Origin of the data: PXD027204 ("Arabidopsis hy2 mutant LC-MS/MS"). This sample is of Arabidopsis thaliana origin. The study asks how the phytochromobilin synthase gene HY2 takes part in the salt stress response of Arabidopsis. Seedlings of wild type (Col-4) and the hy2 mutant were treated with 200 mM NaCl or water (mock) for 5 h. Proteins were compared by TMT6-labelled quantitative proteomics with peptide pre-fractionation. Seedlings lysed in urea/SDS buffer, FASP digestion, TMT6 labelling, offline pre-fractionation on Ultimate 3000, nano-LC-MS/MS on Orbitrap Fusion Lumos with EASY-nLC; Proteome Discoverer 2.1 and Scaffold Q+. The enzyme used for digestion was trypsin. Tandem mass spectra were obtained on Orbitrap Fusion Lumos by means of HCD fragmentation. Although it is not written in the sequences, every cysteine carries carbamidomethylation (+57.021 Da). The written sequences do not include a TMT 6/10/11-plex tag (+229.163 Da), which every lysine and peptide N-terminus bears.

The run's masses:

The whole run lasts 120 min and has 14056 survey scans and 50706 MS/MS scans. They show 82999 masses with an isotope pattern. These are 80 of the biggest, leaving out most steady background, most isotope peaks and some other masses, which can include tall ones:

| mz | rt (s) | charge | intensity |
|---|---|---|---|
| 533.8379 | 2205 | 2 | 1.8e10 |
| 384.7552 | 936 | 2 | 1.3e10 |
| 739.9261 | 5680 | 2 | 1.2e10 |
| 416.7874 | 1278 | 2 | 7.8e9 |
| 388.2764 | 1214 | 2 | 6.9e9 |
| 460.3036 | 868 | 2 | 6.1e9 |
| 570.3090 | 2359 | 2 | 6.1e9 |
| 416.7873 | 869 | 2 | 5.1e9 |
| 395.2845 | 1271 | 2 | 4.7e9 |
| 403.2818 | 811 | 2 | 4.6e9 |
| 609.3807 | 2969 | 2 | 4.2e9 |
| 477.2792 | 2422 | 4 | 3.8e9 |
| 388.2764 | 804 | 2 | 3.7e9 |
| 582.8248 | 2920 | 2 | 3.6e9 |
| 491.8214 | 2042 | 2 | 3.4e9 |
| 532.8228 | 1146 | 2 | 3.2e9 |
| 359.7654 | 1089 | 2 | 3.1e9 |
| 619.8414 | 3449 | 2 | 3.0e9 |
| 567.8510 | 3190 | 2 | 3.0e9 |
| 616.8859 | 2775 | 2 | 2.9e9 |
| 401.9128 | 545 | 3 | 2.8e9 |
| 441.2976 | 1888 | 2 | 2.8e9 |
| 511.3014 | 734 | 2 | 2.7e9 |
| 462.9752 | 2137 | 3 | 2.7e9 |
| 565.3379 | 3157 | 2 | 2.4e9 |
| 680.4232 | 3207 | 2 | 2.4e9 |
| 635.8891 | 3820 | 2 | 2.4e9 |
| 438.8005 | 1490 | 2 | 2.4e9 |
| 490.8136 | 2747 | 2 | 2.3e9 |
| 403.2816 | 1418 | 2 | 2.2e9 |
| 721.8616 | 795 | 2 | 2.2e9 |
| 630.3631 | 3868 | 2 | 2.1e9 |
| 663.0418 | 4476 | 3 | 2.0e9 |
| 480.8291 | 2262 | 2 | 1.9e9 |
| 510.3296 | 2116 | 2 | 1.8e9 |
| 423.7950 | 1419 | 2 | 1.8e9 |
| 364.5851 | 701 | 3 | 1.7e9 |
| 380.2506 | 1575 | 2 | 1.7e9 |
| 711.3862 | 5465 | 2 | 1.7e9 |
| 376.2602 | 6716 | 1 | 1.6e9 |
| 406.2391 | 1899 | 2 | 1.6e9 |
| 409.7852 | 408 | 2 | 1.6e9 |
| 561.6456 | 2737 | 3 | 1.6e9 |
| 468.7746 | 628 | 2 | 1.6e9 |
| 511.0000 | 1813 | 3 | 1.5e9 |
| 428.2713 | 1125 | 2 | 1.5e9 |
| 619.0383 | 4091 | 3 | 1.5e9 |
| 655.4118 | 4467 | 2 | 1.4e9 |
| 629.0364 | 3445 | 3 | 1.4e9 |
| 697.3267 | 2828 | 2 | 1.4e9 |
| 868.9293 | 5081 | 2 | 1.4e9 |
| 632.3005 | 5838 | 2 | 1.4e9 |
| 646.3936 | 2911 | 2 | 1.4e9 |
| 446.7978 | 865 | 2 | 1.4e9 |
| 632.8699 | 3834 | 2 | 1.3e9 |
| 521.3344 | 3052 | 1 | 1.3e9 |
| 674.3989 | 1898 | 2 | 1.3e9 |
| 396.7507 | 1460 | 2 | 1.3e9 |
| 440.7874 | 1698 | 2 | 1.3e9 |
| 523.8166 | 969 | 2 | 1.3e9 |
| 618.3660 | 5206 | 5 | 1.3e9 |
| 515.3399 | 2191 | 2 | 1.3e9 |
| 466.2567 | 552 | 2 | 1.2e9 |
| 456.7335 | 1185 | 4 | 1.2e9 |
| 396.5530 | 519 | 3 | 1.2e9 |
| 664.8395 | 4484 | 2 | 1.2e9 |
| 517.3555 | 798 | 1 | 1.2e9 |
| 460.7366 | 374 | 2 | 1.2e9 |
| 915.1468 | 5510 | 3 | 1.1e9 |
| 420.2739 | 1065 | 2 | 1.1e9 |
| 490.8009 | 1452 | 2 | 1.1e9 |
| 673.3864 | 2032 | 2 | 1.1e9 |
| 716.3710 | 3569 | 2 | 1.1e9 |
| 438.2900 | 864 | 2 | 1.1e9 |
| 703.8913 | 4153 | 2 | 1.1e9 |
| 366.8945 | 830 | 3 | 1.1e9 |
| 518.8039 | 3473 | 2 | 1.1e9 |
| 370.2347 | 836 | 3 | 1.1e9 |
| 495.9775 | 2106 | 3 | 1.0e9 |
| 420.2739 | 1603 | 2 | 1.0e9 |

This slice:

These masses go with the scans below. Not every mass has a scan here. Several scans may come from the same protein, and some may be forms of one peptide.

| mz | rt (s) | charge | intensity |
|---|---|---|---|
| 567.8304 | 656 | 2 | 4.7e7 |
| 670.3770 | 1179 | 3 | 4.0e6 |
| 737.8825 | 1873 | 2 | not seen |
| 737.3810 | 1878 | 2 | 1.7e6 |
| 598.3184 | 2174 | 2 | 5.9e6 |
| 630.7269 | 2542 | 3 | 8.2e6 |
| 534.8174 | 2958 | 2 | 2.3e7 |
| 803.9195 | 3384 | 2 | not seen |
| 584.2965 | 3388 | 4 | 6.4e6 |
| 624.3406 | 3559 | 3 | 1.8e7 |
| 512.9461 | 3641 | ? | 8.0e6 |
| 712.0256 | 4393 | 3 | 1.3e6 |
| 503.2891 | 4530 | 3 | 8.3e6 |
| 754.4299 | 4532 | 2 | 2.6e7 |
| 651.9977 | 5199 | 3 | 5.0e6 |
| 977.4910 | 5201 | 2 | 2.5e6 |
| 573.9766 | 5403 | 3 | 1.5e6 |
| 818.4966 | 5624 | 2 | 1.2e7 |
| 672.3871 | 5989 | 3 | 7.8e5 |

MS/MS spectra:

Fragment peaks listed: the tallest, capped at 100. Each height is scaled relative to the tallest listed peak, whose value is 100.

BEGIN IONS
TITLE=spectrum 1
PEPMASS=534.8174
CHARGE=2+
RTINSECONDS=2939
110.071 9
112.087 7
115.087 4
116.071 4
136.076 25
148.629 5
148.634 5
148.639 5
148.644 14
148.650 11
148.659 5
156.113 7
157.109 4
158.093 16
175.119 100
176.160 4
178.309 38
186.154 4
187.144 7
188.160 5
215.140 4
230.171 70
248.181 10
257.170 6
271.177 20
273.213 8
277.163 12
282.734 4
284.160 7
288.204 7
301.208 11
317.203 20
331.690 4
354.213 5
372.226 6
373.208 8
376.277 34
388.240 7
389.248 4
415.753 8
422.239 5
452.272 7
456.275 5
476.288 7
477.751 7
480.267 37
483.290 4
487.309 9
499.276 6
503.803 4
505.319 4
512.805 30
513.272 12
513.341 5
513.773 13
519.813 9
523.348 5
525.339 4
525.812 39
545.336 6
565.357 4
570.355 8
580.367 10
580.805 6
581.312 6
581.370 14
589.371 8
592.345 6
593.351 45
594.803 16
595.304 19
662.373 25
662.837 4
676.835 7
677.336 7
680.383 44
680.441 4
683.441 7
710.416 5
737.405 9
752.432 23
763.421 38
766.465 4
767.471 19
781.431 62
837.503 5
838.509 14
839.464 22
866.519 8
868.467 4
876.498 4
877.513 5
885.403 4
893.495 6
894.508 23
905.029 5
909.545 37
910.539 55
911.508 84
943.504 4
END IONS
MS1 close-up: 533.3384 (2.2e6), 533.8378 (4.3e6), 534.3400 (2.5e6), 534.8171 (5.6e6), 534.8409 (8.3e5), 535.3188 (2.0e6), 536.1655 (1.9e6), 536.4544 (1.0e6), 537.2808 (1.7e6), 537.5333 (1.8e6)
Peak labels: 175.119 y1; 288.204 y2; 389.248 y3; 476.288 y4; 589.371 y5; 752.432 y6; 317.203 b1; 480.267 b2; 593.351 b3; 680.383 b4; 781.431 b5; 894.508 b6; 157.109 y1-H2O; 158.093 y1-NH3; 271.177 y2-NH3; 372.226 y3-NH3; 662.373 b4-H2O; 763.421 b5-H2O; 876.498 b6-H2O; 452.272 a2; 565.357 a3; 866.519 a6; 525.812 precursor-H2O++; 112.087 R-NH3 immonium; 136.076 Y immonium; 230.171 cleaved tag
Rank 1: SYLSTLR
Confidence in the match: near certain

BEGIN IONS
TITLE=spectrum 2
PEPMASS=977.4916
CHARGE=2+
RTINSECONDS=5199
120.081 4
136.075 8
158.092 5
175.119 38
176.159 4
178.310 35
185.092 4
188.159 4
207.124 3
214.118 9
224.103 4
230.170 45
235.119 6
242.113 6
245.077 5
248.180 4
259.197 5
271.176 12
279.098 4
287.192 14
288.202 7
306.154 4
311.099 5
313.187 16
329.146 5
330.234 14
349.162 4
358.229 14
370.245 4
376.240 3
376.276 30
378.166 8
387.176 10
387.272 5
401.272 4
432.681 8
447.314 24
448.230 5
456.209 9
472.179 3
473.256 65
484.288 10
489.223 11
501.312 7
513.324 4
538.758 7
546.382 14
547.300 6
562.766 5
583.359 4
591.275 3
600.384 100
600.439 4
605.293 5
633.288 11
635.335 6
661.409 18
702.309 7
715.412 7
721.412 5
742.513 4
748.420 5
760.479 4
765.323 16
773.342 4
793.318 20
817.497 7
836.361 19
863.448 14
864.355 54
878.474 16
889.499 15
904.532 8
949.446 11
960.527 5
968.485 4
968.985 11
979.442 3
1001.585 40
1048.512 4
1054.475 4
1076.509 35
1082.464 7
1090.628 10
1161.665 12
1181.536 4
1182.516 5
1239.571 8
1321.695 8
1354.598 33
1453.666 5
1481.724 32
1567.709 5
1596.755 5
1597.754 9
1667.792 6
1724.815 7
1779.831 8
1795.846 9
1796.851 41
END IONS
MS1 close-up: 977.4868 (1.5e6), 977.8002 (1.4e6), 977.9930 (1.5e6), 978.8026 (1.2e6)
Peak labels: 175.119 y1; 288.202 y2; 387.272 y3; 501.312 y4; 600.384 y5; 715.412 y6; 878.474 y7; 1090.628 y9; 1161.665 y10; 1321.695 y11; 1481.724 y12; 1596.755 y13; 1667.792 y14; 287.192 b1; 358.229 b2; 473.256 b3; 633.288 b4; 793.318 b5; 864.355 b6; 1076.509 b8; 1239.571 b9; 1354.598 b10; 1453.666 b11; 1567.709 b12; 158.092 y1-NH3; 271.176 y2-NH3; 370.245 y3-NH3; 484.288 y4-NH3; 583.359 y5-NH3; 259.197 a1; 330.234 a2; 605.293 a4; 765.323 a5; 836.361 a6; 1048.512 a8; 968.485 precursor-H2O++; 968.985 precursor-NH3++; 214.118 int. VN; 279.098 int. YD; 313.187 int. VNV; 329.146 int. DVN; 378.166 int. VYD; 136.075 Y immonium; 230.170 cleaved tag; 1597.754 y13 13C
Rank 1: GADCCALVYDVNVLR
Confidence in the match: near certain

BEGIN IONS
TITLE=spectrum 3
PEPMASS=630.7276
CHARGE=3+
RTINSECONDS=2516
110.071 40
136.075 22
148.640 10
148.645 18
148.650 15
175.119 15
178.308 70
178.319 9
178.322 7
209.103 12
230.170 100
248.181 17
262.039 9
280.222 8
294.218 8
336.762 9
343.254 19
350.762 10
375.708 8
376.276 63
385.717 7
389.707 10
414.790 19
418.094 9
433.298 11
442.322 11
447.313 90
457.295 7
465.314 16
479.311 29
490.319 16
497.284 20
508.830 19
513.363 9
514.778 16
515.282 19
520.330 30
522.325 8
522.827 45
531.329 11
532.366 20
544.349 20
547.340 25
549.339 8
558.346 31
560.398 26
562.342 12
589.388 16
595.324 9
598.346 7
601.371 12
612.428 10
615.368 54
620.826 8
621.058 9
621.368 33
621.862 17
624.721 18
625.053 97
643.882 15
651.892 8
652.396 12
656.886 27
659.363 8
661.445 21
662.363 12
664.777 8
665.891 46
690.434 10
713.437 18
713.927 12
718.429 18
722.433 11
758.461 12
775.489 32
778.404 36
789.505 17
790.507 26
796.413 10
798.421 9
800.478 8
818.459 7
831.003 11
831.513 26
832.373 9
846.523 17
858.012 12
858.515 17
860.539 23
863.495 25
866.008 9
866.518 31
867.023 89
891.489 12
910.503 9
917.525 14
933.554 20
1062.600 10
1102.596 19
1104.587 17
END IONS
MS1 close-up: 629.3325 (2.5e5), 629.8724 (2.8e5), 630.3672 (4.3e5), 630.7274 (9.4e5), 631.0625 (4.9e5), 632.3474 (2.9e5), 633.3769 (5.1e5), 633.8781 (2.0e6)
Peak labels: 376.276 y1; 447.313 y2; 560.398 y3; 661.445 y4; 775.489 y5; 846.523 y6; 933.554 y7; 1062.600 y8; 294.218 b1++; 350.762 b2++; 414.790 b3++; 479.311 b4++; 522.827 b5++; 558.346 b6++; 615.368 b7++; 665.891 b8++; 722.433 b9++; 758.461 y5-NH3; 549.339 b6-H2O++; 656.886 b8-H2O++; 713.927 b9-NH3++; 624.721 precursor-H2O+++; 625.053 precursor-NH3+++; 230.170 cleaved tag
Rank 1: KIQESANTIAK
Confidence in the match: near certain

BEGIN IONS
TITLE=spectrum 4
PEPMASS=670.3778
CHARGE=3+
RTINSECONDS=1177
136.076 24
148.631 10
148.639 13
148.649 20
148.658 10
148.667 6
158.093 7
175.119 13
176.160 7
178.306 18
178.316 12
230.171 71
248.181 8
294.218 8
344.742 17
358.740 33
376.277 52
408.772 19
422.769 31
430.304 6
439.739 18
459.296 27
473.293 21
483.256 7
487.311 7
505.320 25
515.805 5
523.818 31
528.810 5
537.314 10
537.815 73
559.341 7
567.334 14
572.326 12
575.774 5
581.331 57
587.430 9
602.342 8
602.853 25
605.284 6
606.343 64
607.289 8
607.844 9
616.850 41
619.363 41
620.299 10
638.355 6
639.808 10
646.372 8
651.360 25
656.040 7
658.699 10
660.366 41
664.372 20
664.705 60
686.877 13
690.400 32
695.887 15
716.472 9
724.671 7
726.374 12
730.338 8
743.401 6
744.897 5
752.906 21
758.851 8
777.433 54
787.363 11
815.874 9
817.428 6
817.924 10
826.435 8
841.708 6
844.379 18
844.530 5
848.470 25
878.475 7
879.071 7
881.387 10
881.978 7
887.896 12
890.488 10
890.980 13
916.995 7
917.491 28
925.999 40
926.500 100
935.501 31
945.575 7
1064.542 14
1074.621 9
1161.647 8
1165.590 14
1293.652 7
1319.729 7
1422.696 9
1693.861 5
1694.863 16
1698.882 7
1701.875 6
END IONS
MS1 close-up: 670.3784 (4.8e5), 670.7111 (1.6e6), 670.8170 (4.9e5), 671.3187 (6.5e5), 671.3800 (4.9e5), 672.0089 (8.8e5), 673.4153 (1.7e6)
Peak labels: 376.277 y1; 505.320 y2; 619.363 y3; 690.400 y4; 777.433 y5; 848.470 y6; 935.501 y7; 1064.542 y8; 1165.590 y9; 1293.652 y10; 1422.696 y11; 587.430 b1; 294.218 b1++; 716.472 b2; 358.740 b2++; 844.530 b3; 422.769 b3++; 945.575 b4; 473.293 b4++; 1074.621 b5; 537.815 b5++; 1161.647 b6; 581.331 b6++; 616.850 b7++; 1319.729 b8; 660.366 b8++; 695.887 b9++; 752.906 b10++; 817.428 b11++; 487.311 y2-H2O; 602.342 y3-NH3; 917.491 y7-H2O; 528.810 b5-H2O++; 572.326 b6-H2O++; 607.844 b7-H2O++; 651.360 b8-H2O++; 686.877 b9-H2O++; 664.372 precursor-H2O+++; 664.705 precursor-NH3+++; 230.171 cleaved tag; 817.924 b11++ 13C
Rank 1: KEQTESASANEK
Confidence in the match: near certain

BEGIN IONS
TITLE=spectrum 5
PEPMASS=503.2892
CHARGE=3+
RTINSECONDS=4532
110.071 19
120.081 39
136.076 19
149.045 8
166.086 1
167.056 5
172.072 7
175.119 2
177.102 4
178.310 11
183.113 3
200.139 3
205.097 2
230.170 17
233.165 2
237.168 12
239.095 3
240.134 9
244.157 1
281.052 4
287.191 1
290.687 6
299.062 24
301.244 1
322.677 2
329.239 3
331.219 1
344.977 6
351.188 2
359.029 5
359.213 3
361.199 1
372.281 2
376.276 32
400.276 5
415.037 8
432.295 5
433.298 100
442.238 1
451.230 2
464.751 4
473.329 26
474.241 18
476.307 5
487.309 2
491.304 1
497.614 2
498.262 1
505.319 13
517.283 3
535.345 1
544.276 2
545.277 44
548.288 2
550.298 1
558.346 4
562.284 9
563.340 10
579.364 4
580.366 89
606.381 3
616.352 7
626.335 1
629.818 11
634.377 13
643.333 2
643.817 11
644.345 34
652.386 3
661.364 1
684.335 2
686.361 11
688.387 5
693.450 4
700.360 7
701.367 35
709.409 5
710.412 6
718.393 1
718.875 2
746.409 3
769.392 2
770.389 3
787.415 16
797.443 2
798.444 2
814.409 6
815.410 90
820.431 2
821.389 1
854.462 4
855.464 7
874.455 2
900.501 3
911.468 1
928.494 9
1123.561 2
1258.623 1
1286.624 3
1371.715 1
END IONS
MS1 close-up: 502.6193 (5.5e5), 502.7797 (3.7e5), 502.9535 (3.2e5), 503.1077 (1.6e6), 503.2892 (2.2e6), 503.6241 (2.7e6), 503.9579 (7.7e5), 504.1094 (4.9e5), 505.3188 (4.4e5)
Peak labels: 376.276 y1; 433.298 y2; 580.366 y3; 290.687 y3++; 693.450 y4; 359.213 b1; 474.241 b2; 545.277 b3; 644.345 b4; 701.367 b5; 815.410 b6; 928.494 b7; 563.340 y3-NH3; 626.335 b4-H2O; 911.468 b7-NH3; 331.219 a1; 517.283 a3; 616.352 a4; 787.415 a6; 900.501 a7; 497.614 precursor-NH3+++; 172.072 int. GN; 177.102 int. FG-CO; 205.097 int. FG; 120.081 F immonium; 230.170 cleaved tag
Rank 1: EDAVGNIFGK
Confidence in the match: near certain

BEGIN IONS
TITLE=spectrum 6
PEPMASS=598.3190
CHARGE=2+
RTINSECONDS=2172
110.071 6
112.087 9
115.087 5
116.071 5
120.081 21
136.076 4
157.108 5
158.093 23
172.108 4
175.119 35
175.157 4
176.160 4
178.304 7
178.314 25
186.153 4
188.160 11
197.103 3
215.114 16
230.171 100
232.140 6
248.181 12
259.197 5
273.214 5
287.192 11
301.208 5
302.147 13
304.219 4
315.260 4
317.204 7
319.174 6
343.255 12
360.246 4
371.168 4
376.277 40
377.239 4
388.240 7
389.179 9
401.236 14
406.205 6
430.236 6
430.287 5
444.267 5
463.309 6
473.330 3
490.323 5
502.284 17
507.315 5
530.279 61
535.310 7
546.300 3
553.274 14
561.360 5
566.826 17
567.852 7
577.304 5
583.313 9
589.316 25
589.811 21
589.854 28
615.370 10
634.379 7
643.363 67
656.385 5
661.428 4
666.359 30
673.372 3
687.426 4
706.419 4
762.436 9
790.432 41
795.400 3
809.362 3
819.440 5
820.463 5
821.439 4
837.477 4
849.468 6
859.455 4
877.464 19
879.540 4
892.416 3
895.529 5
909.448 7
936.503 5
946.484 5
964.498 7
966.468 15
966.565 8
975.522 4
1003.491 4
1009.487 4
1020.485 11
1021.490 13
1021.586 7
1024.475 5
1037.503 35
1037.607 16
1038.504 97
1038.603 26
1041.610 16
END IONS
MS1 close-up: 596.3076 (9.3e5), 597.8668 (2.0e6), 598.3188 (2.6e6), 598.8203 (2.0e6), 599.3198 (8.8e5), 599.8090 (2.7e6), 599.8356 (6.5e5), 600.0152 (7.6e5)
Peak labels: 175.119 y1; 232.140 y2; 319.174 y3; 406.205 y4; 553.274 y5; 666.359 y6; 795.400 y7; 909.448 y8; 287.192 b1; 401.236 b2; 530.279 b3; 643.363 b4; 790.432 b5; 877.464 b6; 964.498 b7; 157.108 y1-H2O; 158.093 y1-NH3; 215.114 y2-NH3; 302.147 y3-NH3; 389.179 y4-NH3; 892.416 y8-NH3; 859.455 b6-H2O; 946.484 b7-H2O; 259.197 a1; 502.284 a3; 615.370 a4; 762.436 a5; 849.468 a6; 936.503 a7; 589.316 precursor-H2O++; 589.811 precursor-NH3++; 112.087 R-NH3 immonium; 120.081 F immonium; 230.171 cleaved tag
Rank 1: GNELFSSGR
Confidence in the match: near certain

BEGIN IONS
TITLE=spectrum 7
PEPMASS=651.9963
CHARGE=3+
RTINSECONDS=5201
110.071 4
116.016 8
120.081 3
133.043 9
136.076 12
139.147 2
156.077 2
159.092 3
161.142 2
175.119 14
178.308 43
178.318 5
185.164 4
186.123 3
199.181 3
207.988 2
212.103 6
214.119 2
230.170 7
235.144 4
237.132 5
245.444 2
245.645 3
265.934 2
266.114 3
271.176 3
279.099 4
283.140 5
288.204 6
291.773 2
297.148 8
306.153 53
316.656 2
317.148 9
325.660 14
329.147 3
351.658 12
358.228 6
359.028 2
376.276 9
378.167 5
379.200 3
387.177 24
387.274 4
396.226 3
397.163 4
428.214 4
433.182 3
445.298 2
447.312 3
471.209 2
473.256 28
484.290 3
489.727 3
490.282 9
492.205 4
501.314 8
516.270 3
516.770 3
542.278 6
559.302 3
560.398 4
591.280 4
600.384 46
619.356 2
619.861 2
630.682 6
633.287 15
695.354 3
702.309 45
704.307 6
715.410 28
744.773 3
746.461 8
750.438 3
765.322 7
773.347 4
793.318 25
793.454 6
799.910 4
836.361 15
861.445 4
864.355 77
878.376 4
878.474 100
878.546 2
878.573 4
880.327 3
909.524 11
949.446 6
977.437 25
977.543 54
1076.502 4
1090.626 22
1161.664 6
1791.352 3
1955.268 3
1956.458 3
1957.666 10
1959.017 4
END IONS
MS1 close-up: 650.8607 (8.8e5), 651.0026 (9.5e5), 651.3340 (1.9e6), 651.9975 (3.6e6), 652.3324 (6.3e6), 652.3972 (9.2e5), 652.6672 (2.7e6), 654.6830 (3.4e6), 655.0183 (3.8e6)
The same neutral mass as scan 2, at another charge and at about the same time. Recurring here: scan 2's y2, y3, y4, y5, y6, y7, y9 and y10.
Peak labels: 175.119 y1; 288.204 y2; 387.274 y3; 501.314 y4; 600.384 y5; 715.410 y6; 878.474 y7; 977.543 y8; 1090.626 y9; 1161.664 y10; 358.228 b2; 473.256 b3; 633.287 b4; 793.318 b5; 864.355 b6; 977.437 b7; 1076.502 b8; 271.176 y2-NH3; 484.290 y4-NH3; 861.445 y7-NH3; 765.322 a5; 836.361 a6; 949.446 a7; 186.123 int. VN-CO; 214.119 int. VN; 279.099 int. YD; 329.147 int. DVN; 378.167 int. VYD; 428.214 int. DVNV; 133.043 C(cam) immonium; 136.076 Y immonium; 230.170 cleaved tag
Rank 1: GADCCALVYDVNVLR
Confidence in the match: near certain

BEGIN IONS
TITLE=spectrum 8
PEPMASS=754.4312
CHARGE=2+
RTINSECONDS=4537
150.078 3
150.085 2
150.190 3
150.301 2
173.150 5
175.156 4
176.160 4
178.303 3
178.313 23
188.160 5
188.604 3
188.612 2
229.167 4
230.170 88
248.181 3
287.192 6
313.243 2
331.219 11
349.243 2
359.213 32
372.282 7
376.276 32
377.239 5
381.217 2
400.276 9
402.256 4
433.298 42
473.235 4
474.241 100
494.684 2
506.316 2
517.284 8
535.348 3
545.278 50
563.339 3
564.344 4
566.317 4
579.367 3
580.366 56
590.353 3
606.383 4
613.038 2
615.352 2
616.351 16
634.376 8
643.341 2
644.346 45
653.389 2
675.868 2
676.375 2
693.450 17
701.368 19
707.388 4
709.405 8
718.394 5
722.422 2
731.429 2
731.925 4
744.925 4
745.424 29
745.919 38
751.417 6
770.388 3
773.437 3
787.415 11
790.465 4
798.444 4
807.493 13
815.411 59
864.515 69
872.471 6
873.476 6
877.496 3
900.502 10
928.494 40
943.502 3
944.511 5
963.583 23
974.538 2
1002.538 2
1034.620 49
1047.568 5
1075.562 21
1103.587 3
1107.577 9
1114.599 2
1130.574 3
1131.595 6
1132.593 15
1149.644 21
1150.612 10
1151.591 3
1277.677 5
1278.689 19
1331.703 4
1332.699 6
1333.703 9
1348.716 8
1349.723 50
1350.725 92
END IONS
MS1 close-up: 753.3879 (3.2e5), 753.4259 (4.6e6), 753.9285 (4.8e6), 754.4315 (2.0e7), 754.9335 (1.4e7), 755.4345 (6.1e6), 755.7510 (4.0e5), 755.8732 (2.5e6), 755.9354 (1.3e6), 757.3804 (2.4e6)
Same neutral mass as scan 5, at another charge and at about the same time. The peaks in common include that scan's b4, b5, b6, b7, y1, y2, y3 and y4.
Peak labels: 376.276 y1; 433.298 y2; 580.366 y3; 693.450 y4; 807.493 y5; 864.515 y6; 963.583 y7; 1034.620 y8; 1149.644 y9; 359.213 b1; 474.241 b2; 545.278 b3; 644.346 b4; 701.368 b5; 815.411 b6; 928.494 b7; 1075.562 b8; 1132.593 b9; 563.339 y3-NH3; 790.465 y5-NH3; 566.317 y9-H2O++; 331.219 a1; 517.284 a3; 616.351 a4; 787.415 a6; 900.502 a7; 1047.568 a8; 745.424 precursor-H2O++; 745.919 precursor-NH3++; 230.170 cleaved tag
Rank 1: EDAVGNIFGK
Confidence in the match: near certain

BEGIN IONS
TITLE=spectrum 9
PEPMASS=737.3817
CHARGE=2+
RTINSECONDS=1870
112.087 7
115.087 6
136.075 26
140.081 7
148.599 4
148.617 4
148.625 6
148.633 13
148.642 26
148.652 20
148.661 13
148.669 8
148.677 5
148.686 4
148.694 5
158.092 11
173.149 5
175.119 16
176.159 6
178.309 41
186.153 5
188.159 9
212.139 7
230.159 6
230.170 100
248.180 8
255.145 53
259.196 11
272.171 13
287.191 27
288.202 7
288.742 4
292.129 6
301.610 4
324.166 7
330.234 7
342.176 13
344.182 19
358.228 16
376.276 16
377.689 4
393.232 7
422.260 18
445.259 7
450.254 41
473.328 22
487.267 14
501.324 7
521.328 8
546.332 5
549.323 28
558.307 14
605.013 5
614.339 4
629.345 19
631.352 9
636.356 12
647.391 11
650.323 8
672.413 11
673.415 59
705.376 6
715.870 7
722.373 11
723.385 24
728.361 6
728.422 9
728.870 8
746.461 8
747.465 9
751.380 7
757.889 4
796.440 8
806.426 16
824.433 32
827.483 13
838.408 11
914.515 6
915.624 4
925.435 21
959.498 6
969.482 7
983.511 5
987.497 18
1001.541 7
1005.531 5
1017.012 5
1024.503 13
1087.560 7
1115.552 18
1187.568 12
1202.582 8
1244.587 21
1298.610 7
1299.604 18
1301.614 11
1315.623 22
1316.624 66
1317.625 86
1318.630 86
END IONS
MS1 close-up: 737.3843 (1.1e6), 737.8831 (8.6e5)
Peak labels: 175.119 y1; 272.171 y2; 650.323 y5; 838.408 y7; 925.435 y8; 1024.503 y9; 1187.568 y10; 287.191 b1; 450.254 b2; 549.323 b3; 636.356 b4; 723.385 b5; 824.433 b6; 987.497 b7; 1115.552 b8; 1202.582 b9; 158.092 y1-NH3; 255.145 y2-NH3; 342.176 y3-NH3; 705.376 b5-H2O; 806.426 b6-H2O; 969.482 b7-H2O; 259.196 a1; 422.260 a2; 521.328 a3; 796.440 a6; 959.498 a7; 1087.560 a8; 728.870 precursor-NH3++; 112.087 R-NH3 immonium; 136.075 Y immonium; 230.170 cleaved tag
Rank 1: GYVSSTYQSPR
Confidence in the match: near certain

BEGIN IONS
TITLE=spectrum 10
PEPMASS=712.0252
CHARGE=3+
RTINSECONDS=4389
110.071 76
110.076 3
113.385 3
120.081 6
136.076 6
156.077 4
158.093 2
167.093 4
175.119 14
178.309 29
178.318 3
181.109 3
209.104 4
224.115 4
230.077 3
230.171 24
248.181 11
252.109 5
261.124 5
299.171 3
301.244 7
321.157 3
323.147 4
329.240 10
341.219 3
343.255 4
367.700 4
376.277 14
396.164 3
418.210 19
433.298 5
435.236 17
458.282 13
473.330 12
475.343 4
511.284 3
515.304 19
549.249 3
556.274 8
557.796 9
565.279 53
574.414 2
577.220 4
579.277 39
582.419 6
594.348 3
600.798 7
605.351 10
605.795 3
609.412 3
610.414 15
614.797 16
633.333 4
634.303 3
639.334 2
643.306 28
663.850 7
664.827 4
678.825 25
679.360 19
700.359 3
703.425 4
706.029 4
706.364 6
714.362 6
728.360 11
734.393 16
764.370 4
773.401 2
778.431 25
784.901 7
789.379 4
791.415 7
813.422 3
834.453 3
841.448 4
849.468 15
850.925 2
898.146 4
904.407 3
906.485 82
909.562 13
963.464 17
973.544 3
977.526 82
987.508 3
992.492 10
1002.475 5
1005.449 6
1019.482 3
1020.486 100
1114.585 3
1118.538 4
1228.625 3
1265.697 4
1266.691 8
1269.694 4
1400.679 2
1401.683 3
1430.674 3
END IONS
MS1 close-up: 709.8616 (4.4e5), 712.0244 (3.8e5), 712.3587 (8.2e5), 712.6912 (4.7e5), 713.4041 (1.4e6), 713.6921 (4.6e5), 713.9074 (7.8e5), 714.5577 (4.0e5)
Peak labels: 175.119 y1; 435.236 y3; 679.360 y5; 778.431 y6; 849.468 y7; 906.485 y8; 977.526 y9; 1114.585 y10; 557.796 y10++; 1228.625 y12; 1400.679 y14; 329.240 b1; 458.282 b2; 605.351 b3; 734.393 b4; 791.415 b5; 963.464 b7; 1020.486 b8; 579.277 b9++; 614.797 b10++; 643.306 b11++; 678.825 b12++; 728.360 b13++; 784.901 b14++; 158.093 y1-NH3; 321.157 y2-NH3; 418.210 y3-NH3; 549.249 y4-NH3; 773.401 b5-H2O; 1002.475 b8-H2O; 605.795 b10-H2O++; 634.303 b11-H2O++; 301.244 a1; 992.492 a8; 706.029 precursor-H2O+++; 181.109 int. HA-CO; 209.104 int. HA; 230.077 int. GN(+0.98)G; 252.109 int. GGH; 261.124 int. PY; 299.171 int. AGAV; 323.147 int. GGHA; 341.219 int. GAVL; 110.071 H immonium; 120.081 F immonium; 136.076 Y immonium; 230.171 cleaved tag; 706.364 precursor-H2O+++ 13C; 1401.683 y14 13C
Rank 1: VEFEGN(+0.98)GGHAGAVLMPYR
Confidence in the match: near certain

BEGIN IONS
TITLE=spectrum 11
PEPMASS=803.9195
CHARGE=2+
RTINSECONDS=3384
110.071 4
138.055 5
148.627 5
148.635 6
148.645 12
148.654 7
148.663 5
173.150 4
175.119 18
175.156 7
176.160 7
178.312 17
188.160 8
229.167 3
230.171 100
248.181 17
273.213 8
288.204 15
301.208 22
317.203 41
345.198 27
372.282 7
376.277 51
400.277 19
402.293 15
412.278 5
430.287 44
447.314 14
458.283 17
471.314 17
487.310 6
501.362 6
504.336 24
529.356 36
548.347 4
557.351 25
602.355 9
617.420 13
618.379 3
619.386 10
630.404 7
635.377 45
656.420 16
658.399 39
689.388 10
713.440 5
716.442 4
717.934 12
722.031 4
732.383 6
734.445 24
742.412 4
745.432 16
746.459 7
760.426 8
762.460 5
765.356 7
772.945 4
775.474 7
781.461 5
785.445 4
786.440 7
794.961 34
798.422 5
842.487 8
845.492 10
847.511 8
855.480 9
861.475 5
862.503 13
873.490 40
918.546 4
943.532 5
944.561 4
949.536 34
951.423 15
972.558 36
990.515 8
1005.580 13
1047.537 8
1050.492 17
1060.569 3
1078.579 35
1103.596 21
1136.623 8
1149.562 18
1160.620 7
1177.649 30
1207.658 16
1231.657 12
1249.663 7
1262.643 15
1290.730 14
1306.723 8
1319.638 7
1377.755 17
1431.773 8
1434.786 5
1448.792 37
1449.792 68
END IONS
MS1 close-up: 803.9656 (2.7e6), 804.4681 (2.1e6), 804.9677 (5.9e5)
Peak labels: 175.119 y1; 288.204 y2; 765.356 y6; 951.423 y8; 1050.492 y9; 1149.562 y10; 1262.643 y11; 345.198 b1; 458.283 b2; 557.351 b3; 656.420 b4; 713.440 b5; 842.487 b6; 943.532 b7; 1319.638 b10; 317.203 a1; 430.287 a2; 529.356 a3; 230.171 cleaved tag
Rank 1: DIVVGETCSELR
Confidence in the match: near certain
Probable second peptide in the scan: SIVESQVMQK, charge 2, m/z 803.97; its peaks: 376.277 y1; 504.336 y2; 635.377 y3; 658.399 b4; 734.445 y4; 745.432 b5; 862.503 y5; 873.490 b6; 949.536 y6; 972.558 b7; 1078.579 y7; 1103.596 b8; 1177.649 y8; 1231.657 b9; 1290.730 y9

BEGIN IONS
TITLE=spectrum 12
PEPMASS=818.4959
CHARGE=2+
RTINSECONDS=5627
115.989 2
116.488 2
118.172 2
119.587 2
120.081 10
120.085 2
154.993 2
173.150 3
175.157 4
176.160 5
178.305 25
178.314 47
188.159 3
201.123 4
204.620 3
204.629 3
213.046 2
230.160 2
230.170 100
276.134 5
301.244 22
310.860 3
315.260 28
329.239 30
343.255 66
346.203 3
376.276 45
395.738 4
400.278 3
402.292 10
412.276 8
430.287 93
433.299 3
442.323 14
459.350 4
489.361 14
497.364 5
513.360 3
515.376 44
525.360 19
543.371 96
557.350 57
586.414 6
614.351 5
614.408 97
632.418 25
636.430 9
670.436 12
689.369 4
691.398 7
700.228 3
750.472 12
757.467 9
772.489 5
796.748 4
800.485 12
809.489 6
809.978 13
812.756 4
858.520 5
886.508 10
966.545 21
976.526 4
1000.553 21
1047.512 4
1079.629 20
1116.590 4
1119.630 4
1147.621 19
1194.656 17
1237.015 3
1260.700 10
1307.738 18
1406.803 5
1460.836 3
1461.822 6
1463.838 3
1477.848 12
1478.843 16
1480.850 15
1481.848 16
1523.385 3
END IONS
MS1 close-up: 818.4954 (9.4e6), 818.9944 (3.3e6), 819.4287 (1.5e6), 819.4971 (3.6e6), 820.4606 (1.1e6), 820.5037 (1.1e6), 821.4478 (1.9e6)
Peak labels: 376.276 y1; 489.361 y2; 636.430 y3; 750.472 y4; 966.545 y6; 1079.629 y7; 1194.656 y8; 1307.738 y9; 329.239 b1; 442.323 b2; 557.350 b3; 670.436 b4; 757.467 b5; 886.508 b6; 1000.553 b7; 1147.621 b8; 1260.700 b9; 301.244 a1; 858.520 a6; 1119.630 a8; 809.489 precursor-H2O++; 809.978 precursor-NH3++; 120.081 F immonium; 230.170 cleaved tag
Rank 1: VLDISENFIK
Confidence in the match: very likely

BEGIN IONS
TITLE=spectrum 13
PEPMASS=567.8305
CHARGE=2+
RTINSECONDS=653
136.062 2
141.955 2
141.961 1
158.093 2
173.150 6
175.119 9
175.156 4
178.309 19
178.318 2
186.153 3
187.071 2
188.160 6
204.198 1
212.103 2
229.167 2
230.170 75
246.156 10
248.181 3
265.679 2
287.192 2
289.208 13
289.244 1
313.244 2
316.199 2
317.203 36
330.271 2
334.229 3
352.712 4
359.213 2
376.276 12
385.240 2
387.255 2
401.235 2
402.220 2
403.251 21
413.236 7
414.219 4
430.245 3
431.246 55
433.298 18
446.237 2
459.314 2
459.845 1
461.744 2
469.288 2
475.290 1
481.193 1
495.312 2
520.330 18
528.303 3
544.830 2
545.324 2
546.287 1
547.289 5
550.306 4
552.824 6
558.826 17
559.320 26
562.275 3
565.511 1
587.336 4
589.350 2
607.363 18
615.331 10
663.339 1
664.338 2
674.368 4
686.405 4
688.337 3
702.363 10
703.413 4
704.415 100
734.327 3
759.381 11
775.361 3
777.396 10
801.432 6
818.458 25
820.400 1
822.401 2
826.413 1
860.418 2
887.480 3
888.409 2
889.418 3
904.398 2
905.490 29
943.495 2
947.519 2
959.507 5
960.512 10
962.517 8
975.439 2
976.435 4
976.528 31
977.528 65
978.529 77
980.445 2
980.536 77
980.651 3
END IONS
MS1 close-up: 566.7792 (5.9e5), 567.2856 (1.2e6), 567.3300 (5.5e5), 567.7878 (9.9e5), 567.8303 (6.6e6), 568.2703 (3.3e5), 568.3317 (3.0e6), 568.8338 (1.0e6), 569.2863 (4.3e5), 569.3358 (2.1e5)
Peak labels: 376.276 y1; 433.298 y2; 520.330 y3; 607.363 y4; 704.415 y5; 352.712 y5++; 818.458 y6; 317.203 b1; 431.246 b2; 528.303 b3; 615.331 b4; 702.363 b5; 759.381 b6; 589.350 y4-H2O; 686.405 y5-H2O; 801.432 y6-NH3; 413.236 b2-H2O; 414.219 b2-NH3; 289.208 a1; 403.251 a2; 587.336 a4; 674.368 a5; 558.826 precursor-H2O++; 559.320 precursor-NH3++; 212.103 int. NP; 230.170 cleaved tag
Rank 1: SNPSSGK
Confidence in the match: near certain

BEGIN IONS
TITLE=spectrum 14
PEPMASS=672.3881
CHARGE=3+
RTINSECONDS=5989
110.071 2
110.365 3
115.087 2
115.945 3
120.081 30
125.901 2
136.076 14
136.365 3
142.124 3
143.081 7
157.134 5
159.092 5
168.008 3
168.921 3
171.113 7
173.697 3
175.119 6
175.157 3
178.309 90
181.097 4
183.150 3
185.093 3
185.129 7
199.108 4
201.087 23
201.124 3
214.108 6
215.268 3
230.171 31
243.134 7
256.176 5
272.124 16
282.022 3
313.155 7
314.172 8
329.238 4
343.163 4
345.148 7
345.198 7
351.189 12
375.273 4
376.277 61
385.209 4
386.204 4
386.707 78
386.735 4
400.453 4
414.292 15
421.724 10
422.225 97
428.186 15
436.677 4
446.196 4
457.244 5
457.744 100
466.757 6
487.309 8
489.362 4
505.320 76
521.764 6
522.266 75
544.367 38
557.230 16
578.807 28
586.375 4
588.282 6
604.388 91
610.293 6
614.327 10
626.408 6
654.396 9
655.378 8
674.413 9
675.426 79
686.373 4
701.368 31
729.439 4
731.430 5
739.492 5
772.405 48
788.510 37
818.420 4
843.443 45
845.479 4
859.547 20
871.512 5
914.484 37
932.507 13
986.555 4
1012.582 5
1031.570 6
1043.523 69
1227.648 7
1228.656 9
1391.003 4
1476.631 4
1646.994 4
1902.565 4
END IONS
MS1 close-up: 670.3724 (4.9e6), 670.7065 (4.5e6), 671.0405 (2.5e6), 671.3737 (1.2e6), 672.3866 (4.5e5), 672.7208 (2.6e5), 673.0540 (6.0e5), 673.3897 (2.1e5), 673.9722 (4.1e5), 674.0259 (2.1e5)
Peak labels: 376.277 y1; 505.320 y2; 604.388 y3; 675.426 y4; 788.510 y5; 859.547 y6; 345.198 b1; 588.282 b4; 701.368 b5; 772.405 b6; 843.443 b7; 914.484 b8; 1043.523 b9; 1227.648 b11; 487.309 y2-H2O; 586.375 y3-H2O; 272.124 int. AAE; 314.172 int. AEL; 343.163 int. AAAE; 385.209 int. AAEL; 230.171 cleaved tag; 1228.656 b11 13C
Rank 1: N(+0.98)DAGLAAAELALAVEK
Confidence in the match: near certain

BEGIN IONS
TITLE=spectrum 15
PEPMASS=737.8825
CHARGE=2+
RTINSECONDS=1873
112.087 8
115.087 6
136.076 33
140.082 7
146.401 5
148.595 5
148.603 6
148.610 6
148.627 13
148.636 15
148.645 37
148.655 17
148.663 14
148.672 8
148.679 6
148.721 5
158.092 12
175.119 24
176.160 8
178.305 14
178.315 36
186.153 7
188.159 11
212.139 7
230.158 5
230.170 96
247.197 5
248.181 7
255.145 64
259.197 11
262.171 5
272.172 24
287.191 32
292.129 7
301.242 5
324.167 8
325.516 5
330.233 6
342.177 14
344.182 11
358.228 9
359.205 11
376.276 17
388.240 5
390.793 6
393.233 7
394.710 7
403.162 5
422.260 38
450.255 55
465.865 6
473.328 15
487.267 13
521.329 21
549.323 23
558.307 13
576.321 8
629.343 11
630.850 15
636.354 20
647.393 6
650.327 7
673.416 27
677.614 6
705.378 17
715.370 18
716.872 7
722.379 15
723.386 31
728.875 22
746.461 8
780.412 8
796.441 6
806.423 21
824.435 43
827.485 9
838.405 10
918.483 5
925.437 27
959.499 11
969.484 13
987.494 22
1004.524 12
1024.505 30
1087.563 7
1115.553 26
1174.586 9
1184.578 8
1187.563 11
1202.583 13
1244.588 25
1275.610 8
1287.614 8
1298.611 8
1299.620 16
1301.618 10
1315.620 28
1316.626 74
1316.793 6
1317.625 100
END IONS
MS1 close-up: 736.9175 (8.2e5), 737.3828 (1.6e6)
Peak labels: 175.119 y1; 272.172 y2; 359.205 y3; 487.267 y4; 650.327 y5; 838.405 y7; 925.437 y8; 1024.505 y9; 1187.563 y10; 287.191 b1; 450.255 b2; 549.323 b3; 636.354 b4; 723.386 b5; 824.435 b6; 987.494 b7; 1115.553 b8; 1202.583 b9; 158.092 y1-NH3; 255.145 y2-NH3; 342.177 y3-NH3; 705.378 b5-H2O; 806.423 b6-H2O; 969.484 b7-H2O; 1184.578 b9-H2O; 259.197 a1; 422.260 a2; 521.329 a3; 796.441 a6; 959.499 a7; 1087.563 a8; 1174.586 a9; 292.129 int. YQ; 112.087 R-NH3 immonium; 136.076 Y immonium; 230.170 cleaved tag
Rank 1: GYVSSTYQSPR isolated at M+1
Confidence in the match: near certain

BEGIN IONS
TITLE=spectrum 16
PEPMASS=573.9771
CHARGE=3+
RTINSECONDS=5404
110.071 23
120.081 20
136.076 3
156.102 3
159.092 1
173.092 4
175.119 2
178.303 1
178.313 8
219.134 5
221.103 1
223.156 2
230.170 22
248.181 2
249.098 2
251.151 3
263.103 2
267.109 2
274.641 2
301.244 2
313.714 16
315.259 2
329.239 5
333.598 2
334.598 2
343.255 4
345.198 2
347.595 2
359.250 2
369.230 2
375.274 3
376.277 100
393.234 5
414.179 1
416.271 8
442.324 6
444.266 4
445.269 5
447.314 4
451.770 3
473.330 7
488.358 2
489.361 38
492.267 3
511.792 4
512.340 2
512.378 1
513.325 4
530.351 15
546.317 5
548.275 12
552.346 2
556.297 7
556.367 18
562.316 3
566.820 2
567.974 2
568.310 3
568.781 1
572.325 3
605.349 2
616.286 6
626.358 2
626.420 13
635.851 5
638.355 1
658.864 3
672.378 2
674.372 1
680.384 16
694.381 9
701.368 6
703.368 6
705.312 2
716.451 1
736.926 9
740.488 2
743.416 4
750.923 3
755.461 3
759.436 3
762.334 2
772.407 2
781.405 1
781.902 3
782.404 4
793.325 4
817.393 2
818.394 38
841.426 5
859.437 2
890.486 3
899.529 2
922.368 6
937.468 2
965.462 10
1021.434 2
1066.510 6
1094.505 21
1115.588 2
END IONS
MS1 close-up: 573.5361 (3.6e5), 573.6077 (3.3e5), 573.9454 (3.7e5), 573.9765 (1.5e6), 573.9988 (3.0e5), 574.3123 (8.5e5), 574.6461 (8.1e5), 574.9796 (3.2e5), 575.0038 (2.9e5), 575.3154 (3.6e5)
Peak labels: 376.277 y1; 489.361 y2; 626.420 y3; 313.714 y3++; 755.461 y4; 451.770 y5++; 393.234 b1; 556.297 b2; 703.368 b3; 818.394 b4; 965.462 b5; 1094.505 b6; 616.286 b7++; 359.250 y1-NH3; 369.230 y4-H2O++; 937.468 a5; 1066.510 a6; 567.974 precursor-H2O+++; 223.156 int. HL-CO; 249.098 int. EH-H2O; 251.151 int. HL; 263.103 int. FD; 267.109 int. EH; 414.179 int. FEH; 110.071 H immonium; 120.081 F immonium; 136.076 Y immonium; 230.170 cleaved tag; 568.310 precursor-H2O+++ 13C
Rank 1: YYFDFEHLK
Confidence in the match: near certain

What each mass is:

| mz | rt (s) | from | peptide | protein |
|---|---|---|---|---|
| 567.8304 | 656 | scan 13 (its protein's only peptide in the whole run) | SNPSSGK | RPL34 (rests on one peptide) |
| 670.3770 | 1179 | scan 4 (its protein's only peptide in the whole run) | KEQTESASANEK | ERD3 (rests on one peptide) |
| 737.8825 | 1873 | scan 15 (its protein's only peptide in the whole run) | GYVSSTYQSPR isolated at M+1 | Peptidase A1 domain-containing protein (A0A5S9SDS5) (rests on one peptide) |
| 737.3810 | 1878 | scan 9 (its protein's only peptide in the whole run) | GYVSSTYQSPR | Peptidase A1 domain-containing protein (A0A5S9SDS5) (rests on one peptide) |
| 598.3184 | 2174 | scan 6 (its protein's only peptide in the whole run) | GNELFSSGR | TTL3 (or a close relative) (rests on one peptide) |
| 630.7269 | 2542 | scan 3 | KIQESANTIAK | UAH |
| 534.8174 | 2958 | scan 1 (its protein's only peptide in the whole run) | SYLSTLR | PER37 (rests on one peptide) |
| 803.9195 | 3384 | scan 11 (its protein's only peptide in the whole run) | DIVVGETCSELR | ARP2 (rests on one peptide) |
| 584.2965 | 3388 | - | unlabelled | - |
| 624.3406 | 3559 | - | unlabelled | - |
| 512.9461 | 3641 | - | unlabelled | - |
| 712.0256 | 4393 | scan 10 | VEFEGN(+0.98)GGHAGAVLMPYR | UAH |
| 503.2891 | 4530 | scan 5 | EDAVGNIFGK | UAH |
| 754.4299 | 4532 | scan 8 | EDAVGNIFGK | UAH |
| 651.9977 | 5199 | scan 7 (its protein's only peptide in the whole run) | GADCCALVYDVNVLR | RABG3A (rests on one peptide) |
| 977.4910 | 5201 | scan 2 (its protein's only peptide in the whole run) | GADCCALVYDVNVLR | RABG3A (rests on one peptide) |
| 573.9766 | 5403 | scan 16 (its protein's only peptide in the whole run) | YYFDFEHLK | Uncharacterized protein (A0A5S9XQL1) (rests on one peptide) |
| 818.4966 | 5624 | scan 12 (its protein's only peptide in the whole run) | VLDISENFIK | At2g30105 (rests on one peptide) |
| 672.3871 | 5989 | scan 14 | N(+0.98)DAGLAAAELALAVEK | UAH |

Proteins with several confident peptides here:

- Scans 3, 5, 8, 10 and 14: 4 peptides of Ureidoglycolate hydrolase (UAH, Q8VXY9). These scans cover residues 113-122, 282-315 and 366-376 of its 476 residues.